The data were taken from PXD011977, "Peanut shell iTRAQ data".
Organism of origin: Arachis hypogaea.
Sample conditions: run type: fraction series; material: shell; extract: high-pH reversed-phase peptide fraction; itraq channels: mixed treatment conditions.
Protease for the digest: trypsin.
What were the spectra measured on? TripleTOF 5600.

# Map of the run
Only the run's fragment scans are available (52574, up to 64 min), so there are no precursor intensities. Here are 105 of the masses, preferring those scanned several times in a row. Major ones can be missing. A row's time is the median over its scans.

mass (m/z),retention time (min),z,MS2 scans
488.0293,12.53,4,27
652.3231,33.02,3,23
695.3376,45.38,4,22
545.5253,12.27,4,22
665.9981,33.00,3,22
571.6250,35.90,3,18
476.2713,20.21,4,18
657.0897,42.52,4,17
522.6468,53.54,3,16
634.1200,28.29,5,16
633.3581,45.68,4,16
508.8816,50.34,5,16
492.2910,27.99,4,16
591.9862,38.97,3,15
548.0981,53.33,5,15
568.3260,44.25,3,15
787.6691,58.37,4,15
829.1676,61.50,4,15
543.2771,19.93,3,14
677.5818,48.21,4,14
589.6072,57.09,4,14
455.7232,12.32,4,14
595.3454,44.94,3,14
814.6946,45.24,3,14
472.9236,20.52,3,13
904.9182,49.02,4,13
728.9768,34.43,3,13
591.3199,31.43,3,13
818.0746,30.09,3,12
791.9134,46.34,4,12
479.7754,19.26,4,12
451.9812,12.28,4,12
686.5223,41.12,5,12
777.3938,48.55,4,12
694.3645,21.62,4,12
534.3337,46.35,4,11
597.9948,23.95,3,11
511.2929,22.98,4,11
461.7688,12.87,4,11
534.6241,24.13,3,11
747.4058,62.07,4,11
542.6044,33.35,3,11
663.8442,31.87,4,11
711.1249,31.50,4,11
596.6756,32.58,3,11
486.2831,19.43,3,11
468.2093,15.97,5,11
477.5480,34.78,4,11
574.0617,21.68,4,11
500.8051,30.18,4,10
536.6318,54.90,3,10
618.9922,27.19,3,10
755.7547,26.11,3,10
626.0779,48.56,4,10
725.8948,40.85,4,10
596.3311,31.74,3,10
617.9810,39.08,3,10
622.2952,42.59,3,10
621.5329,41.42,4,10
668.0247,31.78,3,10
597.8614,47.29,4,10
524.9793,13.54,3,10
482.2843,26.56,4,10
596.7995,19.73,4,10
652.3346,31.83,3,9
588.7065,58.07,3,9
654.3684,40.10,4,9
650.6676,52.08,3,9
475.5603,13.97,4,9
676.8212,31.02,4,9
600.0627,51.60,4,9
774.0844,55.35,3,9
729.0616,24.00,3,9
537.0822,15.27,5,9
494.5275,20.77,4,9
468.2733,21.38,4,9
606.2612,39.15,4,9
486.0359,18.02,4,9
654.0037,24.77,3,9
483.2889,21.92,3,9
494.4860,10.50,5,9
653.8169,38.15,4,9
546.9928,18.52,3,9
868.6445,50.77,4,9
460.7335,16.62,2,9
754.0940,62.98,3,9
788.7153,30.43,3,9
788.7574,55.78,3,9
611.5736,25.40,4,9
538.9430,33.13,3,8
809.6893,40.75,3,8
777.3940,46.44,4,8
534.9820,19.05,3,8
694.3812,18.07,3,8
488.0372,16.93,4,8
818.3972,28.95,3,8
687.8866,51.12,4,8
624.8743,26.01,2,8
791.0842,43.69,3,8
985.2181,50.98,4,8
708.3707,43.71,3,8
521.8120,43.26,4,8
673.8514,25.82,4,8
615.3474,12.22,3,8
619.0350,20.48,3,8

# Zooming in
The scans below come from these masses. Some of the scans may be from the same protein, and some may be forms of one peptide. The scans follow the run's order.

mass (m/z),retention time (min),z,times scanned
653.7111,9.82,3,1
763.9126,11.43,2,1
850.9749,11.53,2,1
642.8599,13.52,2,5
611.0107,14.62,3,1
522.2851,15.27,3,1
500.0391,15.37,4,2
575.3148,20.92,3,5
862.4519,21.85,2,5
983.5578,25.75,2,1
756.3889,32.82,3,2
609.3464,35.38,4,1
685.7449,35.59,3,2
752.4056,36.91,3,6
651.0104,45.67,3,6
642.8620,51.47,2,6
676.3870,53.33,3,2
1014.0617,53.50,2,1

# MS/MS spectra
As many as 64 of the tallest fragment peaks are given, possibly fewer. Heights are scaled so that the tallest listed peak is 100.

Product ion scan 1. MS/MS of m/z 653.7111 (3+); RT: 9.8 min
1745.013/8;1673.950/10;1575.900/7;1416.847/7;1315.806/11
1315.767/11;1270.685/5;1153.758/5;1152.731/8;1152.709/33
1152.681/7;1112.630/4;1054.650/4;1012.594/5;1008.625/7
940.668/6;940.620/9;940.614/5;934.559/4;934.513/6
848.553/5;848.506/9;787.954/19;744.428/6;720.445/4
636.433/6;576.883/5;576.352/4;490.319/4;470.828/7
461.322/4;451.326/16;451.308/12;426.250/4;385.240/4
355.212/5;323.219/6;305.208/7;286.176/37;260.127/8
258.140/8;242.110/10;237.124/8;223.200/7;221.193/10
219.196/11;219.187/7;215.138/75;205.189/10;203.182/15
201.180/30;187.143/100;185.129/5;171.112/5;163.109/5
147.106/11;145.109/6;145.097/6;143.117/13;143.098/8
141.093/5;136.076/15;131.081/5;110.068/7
First choice: TLAVSATYPDGK[iTRAQ8plex]K[iTRAQ8plex] - 99%
Fragment assignments:
immonium Y	136.076
int AV-CO	143.117
int AV	171.112
int LA	185.129
a2	187.143
b2	215.138
b3	286.176
b4	385.240
y1	451.326
y3^2	470.828
y8^2	744.428
y9^2	787.954
y5	1152.709
y6	1315.767
y7	1416.847
y10	1673.950
y11	1745.013

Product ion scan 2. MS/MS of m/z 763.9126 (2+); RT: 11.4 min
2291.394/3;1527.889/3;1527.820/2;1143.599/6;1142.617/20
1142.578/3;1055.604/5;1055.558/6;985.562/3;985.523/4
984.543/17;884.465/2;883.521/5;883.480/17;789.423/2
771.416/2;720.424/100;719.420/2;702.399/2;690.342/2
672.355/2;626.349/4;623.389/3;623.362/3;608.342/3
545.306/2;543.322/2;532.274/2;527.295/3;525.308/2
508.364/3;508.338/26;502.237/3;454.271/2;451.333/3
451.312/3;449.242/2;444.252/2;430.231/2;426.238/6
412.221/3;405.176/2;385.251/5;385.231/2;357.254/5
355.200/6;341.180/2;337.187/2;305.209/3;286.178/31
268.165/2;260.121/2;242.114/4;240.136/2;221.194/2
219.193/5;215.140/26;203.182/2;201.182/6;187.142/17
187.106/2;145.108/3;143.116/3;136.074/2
Relative to scan 1, the neutral mass is about 432.30 Da lighter. The peaks in common include that scan's b2 and b3. Shifted by that mass: scan 1's y5 to 720.424 (y4 here), y6 to 883.480 (y5 here), y7 to 984.543 (y6 here).
First choice: TLAVSATYPDGK[iTRAQ8plex] - 99%
Fragment assignments:
immonium Y	136.074
a2	187.142
b2	215.140
b3-H2O	268.165
b3	286.178
a4	357.254
b4	385.251
y1	451.312
b5-H2O	454.271
y2	508.338
b6-H2O	525.308
b6	543.322
y3	623.362
b7-H2O	626.349
y4-H2O	702.399
y4	720.424
b8-H2O	789.423
y5	883.480
y6	984.543
y7	1055.558
y8	1142.617

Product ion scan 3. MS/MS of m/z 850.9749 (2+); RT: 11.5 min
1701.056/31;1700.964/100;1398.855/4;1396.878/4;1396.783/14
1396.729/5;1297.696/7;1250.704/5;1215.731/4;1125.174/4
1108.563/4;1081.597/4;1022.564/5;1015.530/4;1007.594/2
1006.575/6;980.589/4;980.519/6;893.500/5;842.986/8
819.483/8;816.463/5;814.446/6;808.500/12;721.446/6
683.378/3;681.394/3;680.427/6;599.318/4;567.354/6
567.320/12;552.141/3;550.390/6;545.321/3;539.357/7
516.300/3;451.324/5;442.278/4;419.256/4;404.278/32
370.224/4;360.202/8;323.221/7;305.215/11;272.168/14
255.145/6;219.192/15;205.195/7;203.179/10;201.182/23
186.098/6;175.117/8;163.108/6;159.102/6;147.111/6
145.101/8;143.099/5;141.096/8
First choice: [iTRAQ8plex]-VYIQGDGNVK[iTRAQ8plex] - 99%
Fragment assignments:
intact tag	305.215
b1	404.278
y1	451.324
a2	539.357
y2	550.390
b2	567.354
b3	680.427
y4	721.446
b4	808.500
y6	893.500
b6	980.519
y9	1297.696

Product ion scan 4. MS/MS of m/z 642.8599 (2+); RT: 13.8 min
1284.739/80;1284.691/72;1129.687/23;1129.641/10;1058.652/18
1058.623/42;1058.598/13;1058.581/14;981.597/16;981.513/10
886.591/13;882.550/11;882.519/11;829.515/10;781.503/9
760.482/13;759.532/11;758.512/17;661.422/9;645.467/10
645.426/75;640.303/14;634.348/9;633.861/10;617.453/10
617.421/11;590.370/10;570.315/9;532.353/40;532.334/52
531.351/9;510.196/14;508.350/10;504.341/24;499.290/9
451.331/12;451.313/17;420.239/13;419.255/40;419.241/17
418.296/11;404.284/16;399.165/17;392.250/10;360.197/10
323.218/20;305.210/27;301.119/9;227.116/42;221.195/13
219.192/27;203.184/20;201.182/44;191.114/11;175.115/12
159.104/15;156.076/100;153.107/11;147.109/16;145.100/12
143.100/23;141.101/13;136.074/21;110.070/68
First choice: [iTRAQ8plex]-NLILQGDAH - 99%
Fragment assignments:
immonium H	110.070
y1	156.076
y2	227.116
y4	399.165
b1	419.255
a2	504.341
y5-NH3	510.196
b2	532.334
a3	617.421
precursor-H2O^2	633.861
precursor-NH3^2	634.348
y6	640.303
b3	645.426
b4	758.512
b7	1058.623
b8	1129.641

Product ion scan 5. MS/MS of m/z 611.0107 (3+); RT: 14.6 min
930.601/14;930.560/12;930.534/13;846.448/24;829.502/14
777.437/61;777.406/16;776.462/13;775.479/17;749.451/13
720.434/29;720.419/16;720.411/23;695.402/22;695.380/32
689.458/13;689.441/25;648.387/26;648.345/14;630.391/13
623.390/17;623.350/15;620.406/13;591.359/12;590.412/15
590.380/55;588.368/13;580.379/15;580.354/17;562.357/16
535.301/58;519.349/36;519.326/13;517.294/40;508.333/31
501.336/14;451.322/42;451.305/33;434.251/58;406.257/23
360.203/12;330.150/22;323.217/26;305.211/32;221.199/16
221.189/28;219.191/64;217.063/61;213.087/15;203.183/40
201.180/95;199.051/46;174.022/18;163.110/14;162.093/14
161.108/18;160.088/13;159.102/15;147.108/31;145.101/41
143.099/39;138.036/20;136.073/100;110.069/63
Compared with scan 2, this peptide measures about 304.20 Da heavier. Shared peaks include that scan's y1, y2 and y4. Shifted by that mass: that scan's b2 to 519.349, b3 to 590.380, b4 to 689.458.
First choice: [iTRAQ8plex]-TLAVSATYPDGK[iTRAQ8plex] - 99%
Fragment assignments:
immonium Y	136.073
intact tag	305.211
b1	406.257
y1	451.322
b2-H2O	501.336
y2	508.333
b2	519.349
b3	590.380
y10-NH3^2	648.345
b4	689.458
y4	720.419
b6-H2O	829.502
b7-H2O	930.560

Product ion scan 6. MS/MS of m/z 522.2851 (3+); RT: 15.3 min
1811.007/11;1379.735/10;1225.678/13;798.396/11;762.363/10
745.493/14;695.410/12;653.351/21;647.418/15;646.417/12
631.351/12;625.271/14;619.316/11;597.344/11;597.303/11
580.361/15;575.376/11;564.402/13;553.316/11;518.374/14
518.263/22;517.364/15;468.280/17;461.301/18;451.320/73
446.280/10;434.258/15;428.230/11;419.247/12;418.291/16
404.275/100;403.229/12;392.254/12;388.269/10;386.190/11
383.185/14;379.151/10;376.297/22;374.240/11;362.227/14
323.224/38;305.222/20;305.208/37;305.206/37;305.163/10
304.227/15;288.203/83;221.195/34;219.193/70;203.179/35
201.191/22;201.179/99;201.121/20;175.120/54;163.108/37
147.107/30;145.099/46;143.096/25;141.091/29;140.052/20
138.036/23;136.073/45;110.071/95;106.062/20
First choice: [iTRAQ8plex]-YELSHEVDLR - 98%
Fragment assignments:
immonium H	110.071
immonium Y	136.073
y1	175.120
y2	288.203
y3	403.229
y7^2	428.230
b1	468.280
y5	631.351

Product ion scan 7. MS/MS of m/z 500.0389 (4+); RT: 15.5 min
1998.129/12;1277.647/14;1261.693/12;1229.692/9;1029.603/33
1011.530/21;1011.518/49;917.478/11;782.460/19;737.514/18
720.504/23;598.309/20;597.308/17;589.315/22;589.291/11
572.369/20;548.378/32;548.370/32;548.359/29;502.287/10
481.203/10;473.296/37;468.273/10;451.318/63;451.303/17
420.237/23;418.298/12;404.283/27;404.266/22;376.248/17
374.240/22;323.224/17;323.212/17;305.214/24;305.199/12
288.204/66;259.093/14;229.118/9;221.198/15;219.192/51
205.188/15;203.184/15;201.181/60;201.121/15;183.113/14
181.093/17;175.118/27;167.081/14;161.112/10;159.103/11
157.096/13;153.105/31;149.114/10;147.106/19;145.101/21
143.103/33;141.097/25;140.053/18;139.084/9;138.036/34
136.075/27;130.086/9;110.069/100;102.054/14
First choice: [iTRAQ8plex]-YELSHEVDLRK[iTRAQ8plex] - 90%
Fragment assignments:
immonium E	102.054
immonium H	110.069
immonium Y	136.075
intact tag	305.214
y1	451.318
b1	468.273
b2	597.308
y3	720.504
b8	1277.647

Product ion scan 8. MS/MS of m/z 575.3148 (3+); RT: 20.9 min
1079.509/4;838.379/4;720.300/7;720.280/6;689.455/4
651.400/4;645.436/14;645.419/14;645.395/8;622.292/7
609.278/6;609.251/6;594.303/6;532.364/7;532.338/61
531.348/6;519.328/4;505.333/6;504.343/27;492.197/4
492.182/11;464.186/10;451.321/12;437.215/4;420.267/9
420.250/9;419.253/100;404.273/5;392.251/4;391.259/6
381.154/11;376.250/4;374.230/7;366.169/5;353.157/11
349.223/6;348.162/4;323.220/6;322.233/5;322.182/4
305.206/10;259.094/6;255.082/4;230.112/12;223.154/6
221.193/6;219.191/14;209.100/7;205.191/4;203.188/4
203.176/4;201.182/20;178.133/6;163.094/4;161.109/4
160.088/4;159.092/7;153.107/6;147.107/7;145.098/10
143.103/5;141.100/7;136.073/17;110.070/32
First choice: no confident match

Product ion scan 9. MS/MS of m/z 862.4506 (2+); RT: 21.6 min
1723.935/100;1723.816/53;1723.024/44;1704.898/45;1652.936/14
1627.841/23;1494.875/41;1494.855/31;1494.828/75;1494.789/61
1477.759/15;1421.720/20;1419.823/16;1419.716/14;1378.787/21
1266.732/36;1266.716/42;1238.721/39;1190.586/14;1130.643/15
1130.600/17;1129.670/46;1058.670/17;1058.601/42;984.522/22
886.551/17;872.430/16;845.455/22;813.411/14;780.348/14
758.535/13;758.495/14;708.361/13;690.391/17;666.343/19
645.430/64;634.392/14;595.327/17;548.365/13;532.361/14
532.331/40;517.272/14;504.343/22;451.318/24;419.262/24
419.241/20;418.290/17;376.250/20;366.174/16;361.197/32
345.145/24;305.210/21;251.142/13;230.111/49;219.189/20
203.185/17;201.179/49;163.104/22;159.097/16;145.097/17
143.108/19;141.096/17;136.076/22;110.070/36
Against scan 4, the neutral mass is about 439.18 Da heavier. The peaks in common include that scan's b1, b2, b3, b4 and b7.
First choice: [iTRAQ8plex]-NLILQGDAHIDPN - 99%
Fragment assignments:
immonium H	110.070
y2	230.111
intact tag	305.210
y3	345.145
int HID	366.174
b1	419.262
a2	504.343
b2	532.331
b3	645.430
b10^2	690.391
b4	758.495
b5	886.551
b7	1058.601
b8	1129.670
b9	1266.716
b11	1494.828

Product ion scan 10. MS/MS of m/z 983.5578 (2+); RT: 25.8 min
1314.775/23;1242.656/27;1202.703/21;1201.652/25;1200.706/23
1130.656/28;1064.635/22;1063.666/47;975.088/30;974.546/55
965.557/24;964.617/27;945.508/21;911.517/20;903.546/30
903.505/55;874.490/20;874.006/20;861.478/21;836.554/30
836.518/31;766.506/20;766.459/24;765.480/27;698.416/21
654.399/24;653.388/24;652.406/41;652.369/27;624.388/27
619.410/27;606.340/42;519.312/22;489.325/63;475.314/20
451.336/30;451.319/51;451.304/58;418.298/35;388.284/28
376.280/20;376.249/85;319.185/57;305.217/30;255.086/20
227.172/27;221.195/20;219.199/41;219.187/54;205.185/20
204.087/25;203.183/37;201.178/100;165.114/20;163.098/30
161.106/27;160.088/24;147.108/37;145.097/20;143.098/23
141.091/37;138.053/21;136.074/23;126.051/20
First choice: [iTRAQ8plex]-ALYLAQVHLSDK[iTRAQ8plex] - 99%
Fragment assignments:
immonium Y	136.074
b1	376.249
y1	451.319
b2	489.325
b3	652.406
y3	653.388
b4	765.480
y4	766.459
b5	836.518
y5	903.505
precursor-NH3^2	975.088
b7	1063.666
y7	1130.656
b8	1200.706
y9	1314.775

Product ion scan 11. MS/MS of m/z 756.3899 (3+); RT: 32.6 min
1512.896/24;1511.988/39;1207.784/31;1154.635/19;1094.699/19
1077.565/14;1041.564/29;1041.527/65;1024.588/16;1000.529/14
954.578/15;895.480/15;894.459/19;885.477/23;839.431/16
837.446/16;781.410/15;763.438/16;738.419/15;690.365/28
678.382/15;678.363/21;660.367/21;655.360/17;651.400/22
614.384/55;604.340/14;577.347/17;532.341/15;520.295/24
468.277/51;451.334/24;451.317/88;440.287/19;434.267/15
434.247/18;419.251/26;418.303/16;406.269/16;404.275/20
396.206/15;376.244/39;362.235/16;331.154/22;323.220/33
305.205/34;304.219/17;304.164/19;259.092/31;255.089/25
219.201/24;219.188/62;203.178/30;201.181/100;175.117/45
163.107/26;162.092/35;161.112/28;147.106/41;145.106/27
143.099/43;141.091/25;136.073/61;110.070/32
First choice: [iTRAQ8plex]-AGSGTFSEIIDGDVYK[iTRAQ8plex] - 90%
Fragment assignments:
immonium Y	136.073
b1	376.244
y5-H2O^2	434.247
y1	451.317
b3	520.295
y2	614.384
b5-H2O	660.367
b5	678.363
y12-NH3^2	837.446
b7-H2O	894.459
y6	1000.529
b8	1041.527

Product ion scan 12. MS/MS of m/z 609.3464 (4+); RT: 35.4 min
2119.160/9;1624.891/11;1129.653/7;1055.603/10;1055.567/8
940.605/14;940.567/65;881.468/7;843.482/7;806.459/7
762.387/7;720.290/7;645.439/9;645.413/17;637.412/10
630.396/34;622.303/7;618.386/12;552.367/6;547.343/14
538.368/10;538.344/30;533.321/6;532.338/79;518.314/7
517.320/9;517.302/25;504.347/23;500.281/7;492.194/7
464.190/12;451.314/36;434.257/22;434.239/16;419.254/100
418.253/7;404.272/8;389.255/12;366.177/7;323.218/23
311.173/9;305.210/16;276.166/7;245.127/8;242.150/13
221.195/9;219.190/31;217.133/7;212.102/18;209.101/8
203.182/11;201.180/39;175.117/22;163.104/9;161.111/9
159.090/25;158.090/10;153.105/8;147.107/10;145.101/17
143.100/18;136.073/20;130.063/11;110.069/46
Relative to scan 9, this peptide measures about 710.47 Da heavier. Shared peaks include scan 9's b1, b2 and b8. Shifted by that mass: that scan's y2 to 940.567 (y8 here).
First choice: [iTRAQ8plex]-NLILQGDAHIDPNVLQLTR - 99%
Fragment assignments:
immonium H	110.069
y1-NH3	158.090
y1	175.117
int AH	209.101
int PN	212.102
int LQ	242.150
y2	276.166
intact tag	305.210
int HID	366.177
y3	389.255
b1	419.254
y4-NH3	500.281
a2	504.347
y4	517.302
b2	532.338
y5	630.396
b3	645.413
y8	940.567
y9	1055.567
b8	1129.653

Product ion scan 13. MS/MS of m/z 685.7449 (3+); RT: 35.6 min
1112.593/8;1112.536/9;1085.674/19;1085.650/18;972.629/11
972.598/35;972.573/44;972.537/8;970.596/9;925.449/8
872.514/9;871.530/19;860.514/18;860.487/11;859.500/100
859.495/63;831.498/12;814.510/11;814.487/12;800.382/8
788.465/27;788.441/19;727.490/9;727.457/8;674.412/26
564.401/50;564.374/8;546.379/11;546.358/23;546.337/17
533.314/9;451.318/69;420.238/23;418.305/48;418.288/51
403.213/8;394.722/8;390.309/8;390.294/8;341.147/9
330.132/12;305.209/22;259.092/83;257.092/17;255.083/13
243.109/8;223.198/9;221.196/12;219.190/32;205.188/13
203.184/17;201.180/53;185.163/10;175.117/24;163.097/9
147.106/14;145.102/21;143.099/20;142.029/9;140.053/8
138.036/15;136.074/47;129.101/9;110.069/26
First choice: [iTRAQ8plex]-LQQNALLVGSYLK[iTRAQ8plex] - 99%
Fragment assignments:
immonium Y	136.074
a1	390.309
y1	451.318
b2	546.358
y2	564.401
b3	674.412
y3	727.457
b4	788.465
y4	814.487
a5	831.498
b5	859.495
y5	871.530
y6	970.596
b6	972.573
b7	1085.674

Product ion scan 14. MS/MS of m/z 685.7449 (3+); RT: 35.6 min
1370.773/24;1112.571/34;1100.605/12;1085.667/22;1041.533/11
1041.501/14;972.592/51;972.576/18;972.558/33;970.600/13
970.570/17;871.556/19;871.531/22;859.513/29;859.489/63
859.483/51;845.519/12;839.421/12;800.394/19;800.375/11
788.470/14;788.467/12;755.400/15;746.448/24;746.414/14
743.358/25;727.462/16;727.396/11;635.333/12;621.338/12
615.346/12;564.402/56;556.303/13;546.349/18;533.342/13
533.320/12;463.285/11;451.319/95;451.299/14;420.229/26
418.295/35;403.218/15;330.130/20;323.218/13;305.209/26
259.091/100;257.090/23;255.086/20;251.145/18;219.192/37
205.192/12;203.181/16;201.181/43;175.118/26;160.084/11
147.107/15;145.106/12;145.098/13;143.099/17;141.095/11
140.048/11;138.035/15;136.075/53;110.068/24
The same precursor as scan 13 and at about the same time. The peaks in common include scan 13's b5, b6, b7, y1, y2, y3, y5 and y6.
First choice: [iTRAQ8plex]-LQQNALLVGSYLK[iTRAQ8plex] - 99%
Fragment assignments:
immonium Y	136.075
b1	418.295
y1	451.319
y7-H2O^2	533.342
b2	546.349
y2	564.402
y3	727.462
y11-H2O^2	746.448
b4	788.467
b5	859.489
y5	871.531
y6	970.600
b6	972.576
b7	1085.667

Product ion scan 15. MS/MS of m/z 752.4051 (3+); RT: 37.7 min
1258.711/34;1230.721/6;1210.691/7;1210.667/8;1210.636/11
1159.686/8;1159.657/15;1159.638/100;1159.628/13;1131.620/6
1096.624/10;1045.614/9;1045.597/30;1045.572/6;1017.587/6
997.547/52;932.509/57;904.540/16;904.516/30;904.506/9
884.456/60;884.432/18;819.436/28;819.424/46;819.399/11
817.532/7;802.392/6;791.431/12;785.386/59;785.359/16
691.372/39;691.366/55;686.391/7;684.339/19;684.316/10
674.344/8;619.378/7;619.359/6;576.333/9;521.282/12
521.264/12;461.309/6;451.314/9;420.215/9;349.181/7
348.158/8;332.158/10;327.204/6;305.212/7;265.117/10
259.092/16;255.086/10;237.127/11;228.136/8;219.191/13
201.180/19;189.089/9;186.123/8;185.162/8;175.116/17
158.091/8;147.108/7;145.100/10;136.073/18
First choice: [iTRAQ8plex]-RDDQILNVLVTYTASSR - 99%
Fragment assignments:
immonium Y	136.073
y1-NH3	158.091
y1	175.116
int TY	265.117
intact tag	305.212
int LNV	327.204
y3-NH3	332.158
y3	349.181
y4	420.215
b1	461.309
y5	521.264
b2	576.333
b3-NH3	674.344
y6	684.339
b9^2	686.391
b3	691.366
y7	785.386
a4	791.431
b4-NH3	802.392
b4	819.424
y8	884.456
a5	904.516
b5	932.509
y9	997.547
b6	1045.597
b7	1159.638
y11	1210.636
b8	1258.711

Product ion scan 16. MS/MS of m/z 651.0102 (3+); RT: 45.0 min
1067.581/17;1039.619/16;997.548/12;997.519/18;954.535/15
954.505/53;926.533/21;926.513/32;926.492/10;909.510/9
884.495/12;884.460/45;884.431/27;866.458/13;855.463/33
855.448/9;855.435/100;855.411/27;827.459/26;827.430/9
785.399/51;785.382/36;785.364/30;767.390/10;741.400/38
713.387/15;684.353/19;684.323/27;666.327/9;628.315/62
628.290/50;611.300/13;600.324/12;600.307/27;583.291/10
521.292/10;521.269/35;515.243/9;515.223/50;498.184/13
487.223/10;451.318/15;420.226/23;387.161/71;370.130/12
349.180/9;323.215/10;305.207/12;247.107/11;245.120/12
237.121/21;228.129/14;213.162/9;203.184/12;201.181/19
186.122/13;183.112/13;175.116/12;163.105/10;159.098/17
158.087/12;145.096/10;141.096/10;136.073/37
Compared with scan 15, the neutral mass is about 304.18 Da lighter. Shared peaks include scan 15's y1, y3, y4, y5, y6, y7 and y8. Moved by the same mass: scan 15's b5 to 628.315, b6 to 741.400, b7 to 855.435, b8 to 954.505.
First choice: RDDQILNVLVTYTASSR - 99%
Fragment assignments:
immonium Y	136.073
y1	175.116
int VL	213.162
y2-NH3	245.120
y3	349.180
b3-NH3	370.130
b3	387.161
y4	420.226
b4	515.223
y5	521.269
b5	628.315
y6-H2O	666.327
y6	684.323
b6	741.400
y7	785.382
b7	855.435
y8	884.460
a8	926.513
b8	954.505
y9	997.519
b9	1067.581

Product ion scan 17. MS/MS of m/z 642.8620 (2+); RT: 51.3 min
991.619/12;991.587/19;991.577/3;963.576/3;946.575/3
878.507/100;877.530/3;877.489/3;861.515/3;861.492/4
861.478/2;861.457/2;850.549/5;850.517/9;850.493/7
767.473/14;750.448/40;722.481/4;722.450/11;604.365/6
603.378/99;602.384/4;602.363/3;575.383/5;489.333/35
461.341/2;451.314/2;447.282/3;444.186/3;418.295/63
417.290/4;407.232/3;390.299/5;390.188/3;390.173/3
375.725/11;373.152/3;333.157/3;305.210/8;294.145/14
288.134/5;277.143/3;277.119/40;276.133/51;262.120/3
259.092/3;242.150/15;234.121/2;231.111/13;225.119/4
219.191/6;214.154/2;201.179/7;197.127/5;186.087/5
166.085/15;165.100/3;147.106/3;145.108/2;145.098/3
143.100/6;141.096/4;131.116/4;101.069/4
First choice: [iTRAQ8plex]-LANFQIQF - 99%
Fragment assignments:
y1	166.085
int AN	186.087
int QI-CO	214.154
int QI	242.150
int NF	262.120
y2-H2O	276.133
y2-NH3	277.119
y2	294.145
intact tag	305.210
int ANF	333.157
a1	390.299
y3	407.232
b1	418.295
a2	461.341
b2	489.333
a3	575.383
b3	603.378
a4	722.450
b4	750.448
b5-NH3	861.478
b5	878.507
b6	991.587

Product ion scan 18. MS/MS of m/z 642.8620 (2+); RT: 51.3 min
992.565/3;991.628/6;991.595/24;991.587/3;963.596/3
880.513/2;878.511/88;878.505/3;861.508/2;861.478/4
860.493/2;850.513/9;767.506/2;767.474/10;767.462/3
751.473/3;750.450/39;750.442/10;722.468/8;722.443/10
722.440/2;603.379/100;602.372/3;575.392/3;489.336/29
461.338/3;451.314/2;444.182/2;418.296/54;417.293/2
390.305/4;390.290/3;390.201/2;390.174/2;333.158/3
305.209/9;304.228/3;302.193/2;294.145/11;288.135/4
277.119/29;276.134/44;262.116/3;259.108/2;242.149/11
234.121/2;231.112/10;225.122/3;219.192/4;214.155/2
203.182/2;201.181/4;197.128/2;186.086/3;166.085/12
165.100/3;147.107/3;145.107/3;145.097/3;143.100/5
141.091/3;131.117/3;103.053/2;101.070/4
The same precursor as scan 17 and at about the same time. Shared peaks include scan 17's b1, b2, b3, b4, b5, b6, y1 and y2.
First choice: [iTRAQ8plex]-LANFQIQF - 99%
Fragment assignments:
immonium Q	101.070
y1	166.085
int AN	186.086
int QI-CO	214.155
int NF-CO	234.121
int QI	242.149
int NF	262.116
y2-H2O	276.134
y2-NH3	277.119
y2	294.145
int ANF	333.158
y3-NH3	390.201
a1	390.305
b1	418.296
a2	461.338
b2	489.336
a3	575.392
b3	603.379
b4	750.442
a5	850.513
b5-H2O	860.493
b5-NH3	861.478
b5	878.505
a6	963.596
b6	991.587

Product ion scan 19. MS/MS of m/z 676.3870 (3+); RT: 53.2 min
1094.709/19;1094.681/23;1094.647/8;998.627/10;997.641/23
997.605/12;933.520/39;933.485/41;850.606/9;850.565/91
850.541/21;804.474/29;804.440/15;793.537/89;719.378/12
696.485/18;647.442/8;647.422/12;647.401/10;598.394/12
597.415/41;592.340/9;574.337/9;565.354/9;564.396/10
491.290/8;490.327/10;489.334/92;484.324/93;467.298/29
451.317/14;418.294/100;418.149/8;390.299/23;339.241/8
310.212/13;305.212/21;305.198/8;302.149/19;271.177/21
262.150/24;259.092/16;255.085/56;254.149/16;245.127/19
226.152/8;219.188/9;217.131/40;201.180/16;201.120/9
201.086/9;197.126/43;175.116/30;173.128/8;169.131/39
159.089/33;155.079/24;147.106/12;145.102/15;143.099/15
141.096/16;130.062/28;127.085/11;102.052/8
First choice: [iTRAQ8plex]-IAWEEPFGPVLPVIR - 99%
Fragment assignments:
immonium W	159.089
y1	175.116
int PV	197.126
int PF-CO	217.131
int PF	245.127
int GPV	254.149
int EE	259.092
y2-NH3	271.177
int PFG	302.149
intact tag	305.212
int PVL	310.212
a1	390.299
b1	418.294
y4-NH3	467.298
y4	484.324
b2	489.334
y5	597.415
a3	647.422
y6	696.485
y7	793.537
b4	804.440
y8	850.541
b5	933.485
y9	997.605
y10	1094.681

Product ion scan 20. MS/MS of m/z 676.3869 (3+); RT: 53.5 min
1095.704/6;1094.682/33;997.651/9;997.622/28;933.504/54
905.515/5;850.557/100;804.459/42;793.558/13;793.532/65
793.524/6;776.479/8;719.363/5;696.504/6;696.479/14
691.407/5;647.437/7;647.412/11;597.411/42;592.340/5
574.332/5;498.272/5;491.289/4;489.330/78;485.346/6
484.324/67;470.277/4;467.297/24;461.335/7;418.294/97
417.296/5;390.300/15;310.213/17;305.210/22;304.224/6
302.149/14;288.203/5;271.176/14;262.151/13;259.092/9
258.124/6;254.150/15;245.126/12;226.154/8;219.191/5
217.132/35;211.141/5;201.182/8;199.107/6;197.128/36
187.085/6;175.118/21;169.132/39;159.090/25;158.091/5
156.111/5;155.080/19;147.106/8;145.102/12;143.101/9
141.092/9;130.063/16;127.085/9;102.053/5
The same precursor as scan 19 and at about the same time. Shared peaks include scan 19's y1, y4, y5, y6, y7, y8, y9 and y10.
First choice: [iTRAQ8plex]-IAWEEPFGPVLPVIR - 99%
Fragment assignments:
int GP	155.080
y1-NH3	158.091
immonium W	159.090
y1	175.118
int PV	197.128
int GPV	254.150
int AW	258.124
int EE	259.092
y2-NH3	271.176
y2	288.203
int PFG	302.149
int PVL	310.213
a1	390.300
b1	418.294
a2	461.335
y4-NH3	467.297
y4	484.324
b2	489.330
int PFGPV	498.272
y5	597.411
a3	647.412
y6	696.479
y7	793.532
b4	804.459
y8	850.557
b5	933.504
y9	997.622
y10	1094.682

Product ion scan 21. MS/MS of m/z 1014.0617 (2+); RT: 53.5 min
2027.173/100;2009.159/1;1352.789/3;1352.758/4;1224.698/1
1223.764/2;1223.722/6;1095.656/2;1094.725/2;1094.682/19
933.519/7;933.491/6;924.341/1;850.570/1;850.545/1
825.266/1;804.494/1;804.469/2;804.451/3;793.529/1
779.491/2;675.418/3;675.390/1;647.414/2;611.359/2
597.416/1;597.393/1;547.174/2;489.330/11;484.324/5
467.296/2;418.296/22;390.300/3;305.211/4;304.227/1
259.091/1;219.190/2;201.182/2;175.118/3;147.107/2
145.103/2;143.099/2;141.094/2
Same neutral mass as scan 20, in a different charge state and at about the same time. Shared peaks include scan 20's b4, b5, y1, y4, y5, y7, y8 and y10.
First choice: [iTRAQ8plex]-IAWEEPFGPVLPVIR - 99%
Fragment assignments:
y1	175.118
intact tag	305.211
a1	390.300
b1	418.296
y4-NH3	467.296
y4	484.324
b2	489.330
y5	597.416
int PFGPVL	611.359
a3	647.414
b3	675.418
y7	793.529
b4	804.451
y8	850.545
b5	933.491
y10	1094.682
y11	1223.722
y12	1352.758
precursor	2027.173

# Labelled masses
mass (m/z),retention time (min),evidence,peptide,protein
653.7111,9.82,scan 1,TLAVSATYPDGK[iTRAQ8plex]K[iTRAQ8plex],Lectin (A0A444XSL0)
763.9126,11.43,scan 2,TLAVSATYPDGK[iTRAQ8plex],Lectin (A0A444XSL0)
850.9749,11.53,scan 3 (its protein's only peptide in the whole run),[iTRAQ8plex]-VYIQGDGNVK[iTRAQ8plex],NmrA-like domain-containing protein (A0A444WRT8) (rests on one peptide)
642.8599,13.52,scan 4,[iTRAQ8plex]-NLILQGDAH,Lectin (A0A444XSL0)
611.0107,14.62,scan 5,[iTRAQ8plex]-TLAVSATYPDGK[iTRAQ8plex],Lectin (A0A444XSL0)
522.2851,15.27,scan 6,[iTRAQ8plex]-YELSHEVDLR,Lectin (A0A444XSL0)
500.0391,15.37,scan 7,[iTRAQ8plex]-YELSHEVDLRK[iTRAQ8plex],Lectin (A0A444XSL0)
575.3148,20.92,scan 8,unlabelled,-
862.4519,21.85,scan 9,[iTRAQ8plex]-NLILQGDAHIDPN,Lectin (A0A444XSL0)
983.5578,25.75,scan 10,[iTRAQ8plex]-ALYLAQVHLSDK[iTRAQ8plex],Lectin (A0A444XSL0)
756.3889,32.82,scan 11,[iTRAQ8plex]-AGSGTFSEIIDGDVYK[iTRAQ8plex],NADP-dependent glyceraldehyde-3-phosphate dehydrogenase (A0A445CWK8)
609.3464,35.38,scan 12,[iTRAQ8plex]-NLILQGDAHIDPNVLQLTR,Lectin (A0A444XSL0)
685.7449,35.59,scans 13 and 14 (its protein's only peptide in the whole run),[iTRAQ8plex]-LQQNALLVGSYLK[iTRAQ8plex],alanine--glyoxylate transaminase (A0A445AL94) (rests on one peptide)
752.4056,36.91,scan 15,[iTRAQ8plex]-RDDQILNVLVTYTASSR,Lectin (A0A444XSL0)
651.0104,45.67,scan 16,RDDQILNVLVTYTASSR,Lectin (A0A444XSL0)
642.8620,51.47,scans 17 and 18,[iTRAQ8plex]-LANFQIQF,Lectin (A0A444XSL0)
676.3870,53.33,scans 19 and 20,[iTRAQ8plex]-IAWEEPFGPVLPVIR,NADP-dependent glyceraldehyde-3-phosphate dehydrogenase (A0A445CWK8)
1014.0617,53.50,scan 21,[iTRAQ8plex]-IAWEEPFGPVLPVIR,NADP-dependent glyceraldehyde-3-phosphate dehydrogenase (A0A445CWK8)

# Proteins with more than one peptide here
- Scans 1, 2, 4, 5, 6, 7, 9, 10, 12, 15, 16, 17 and 18: 10 peptides of Lectin (Ahy_B09g098987, A0A444XSL0). These scans cover residues 38-56, 67-78, 83-90 and 183-223 of its 274 residues.
- Scans 11, 19, 20 and 21: 2 peptides of NADP-dependent glyceraldehyde-3-phosphate dehydrogenase (Ahy_A06g030536, A0A445CWK8). These scans cover residues 2-17 and 387-401 of its 496 residues.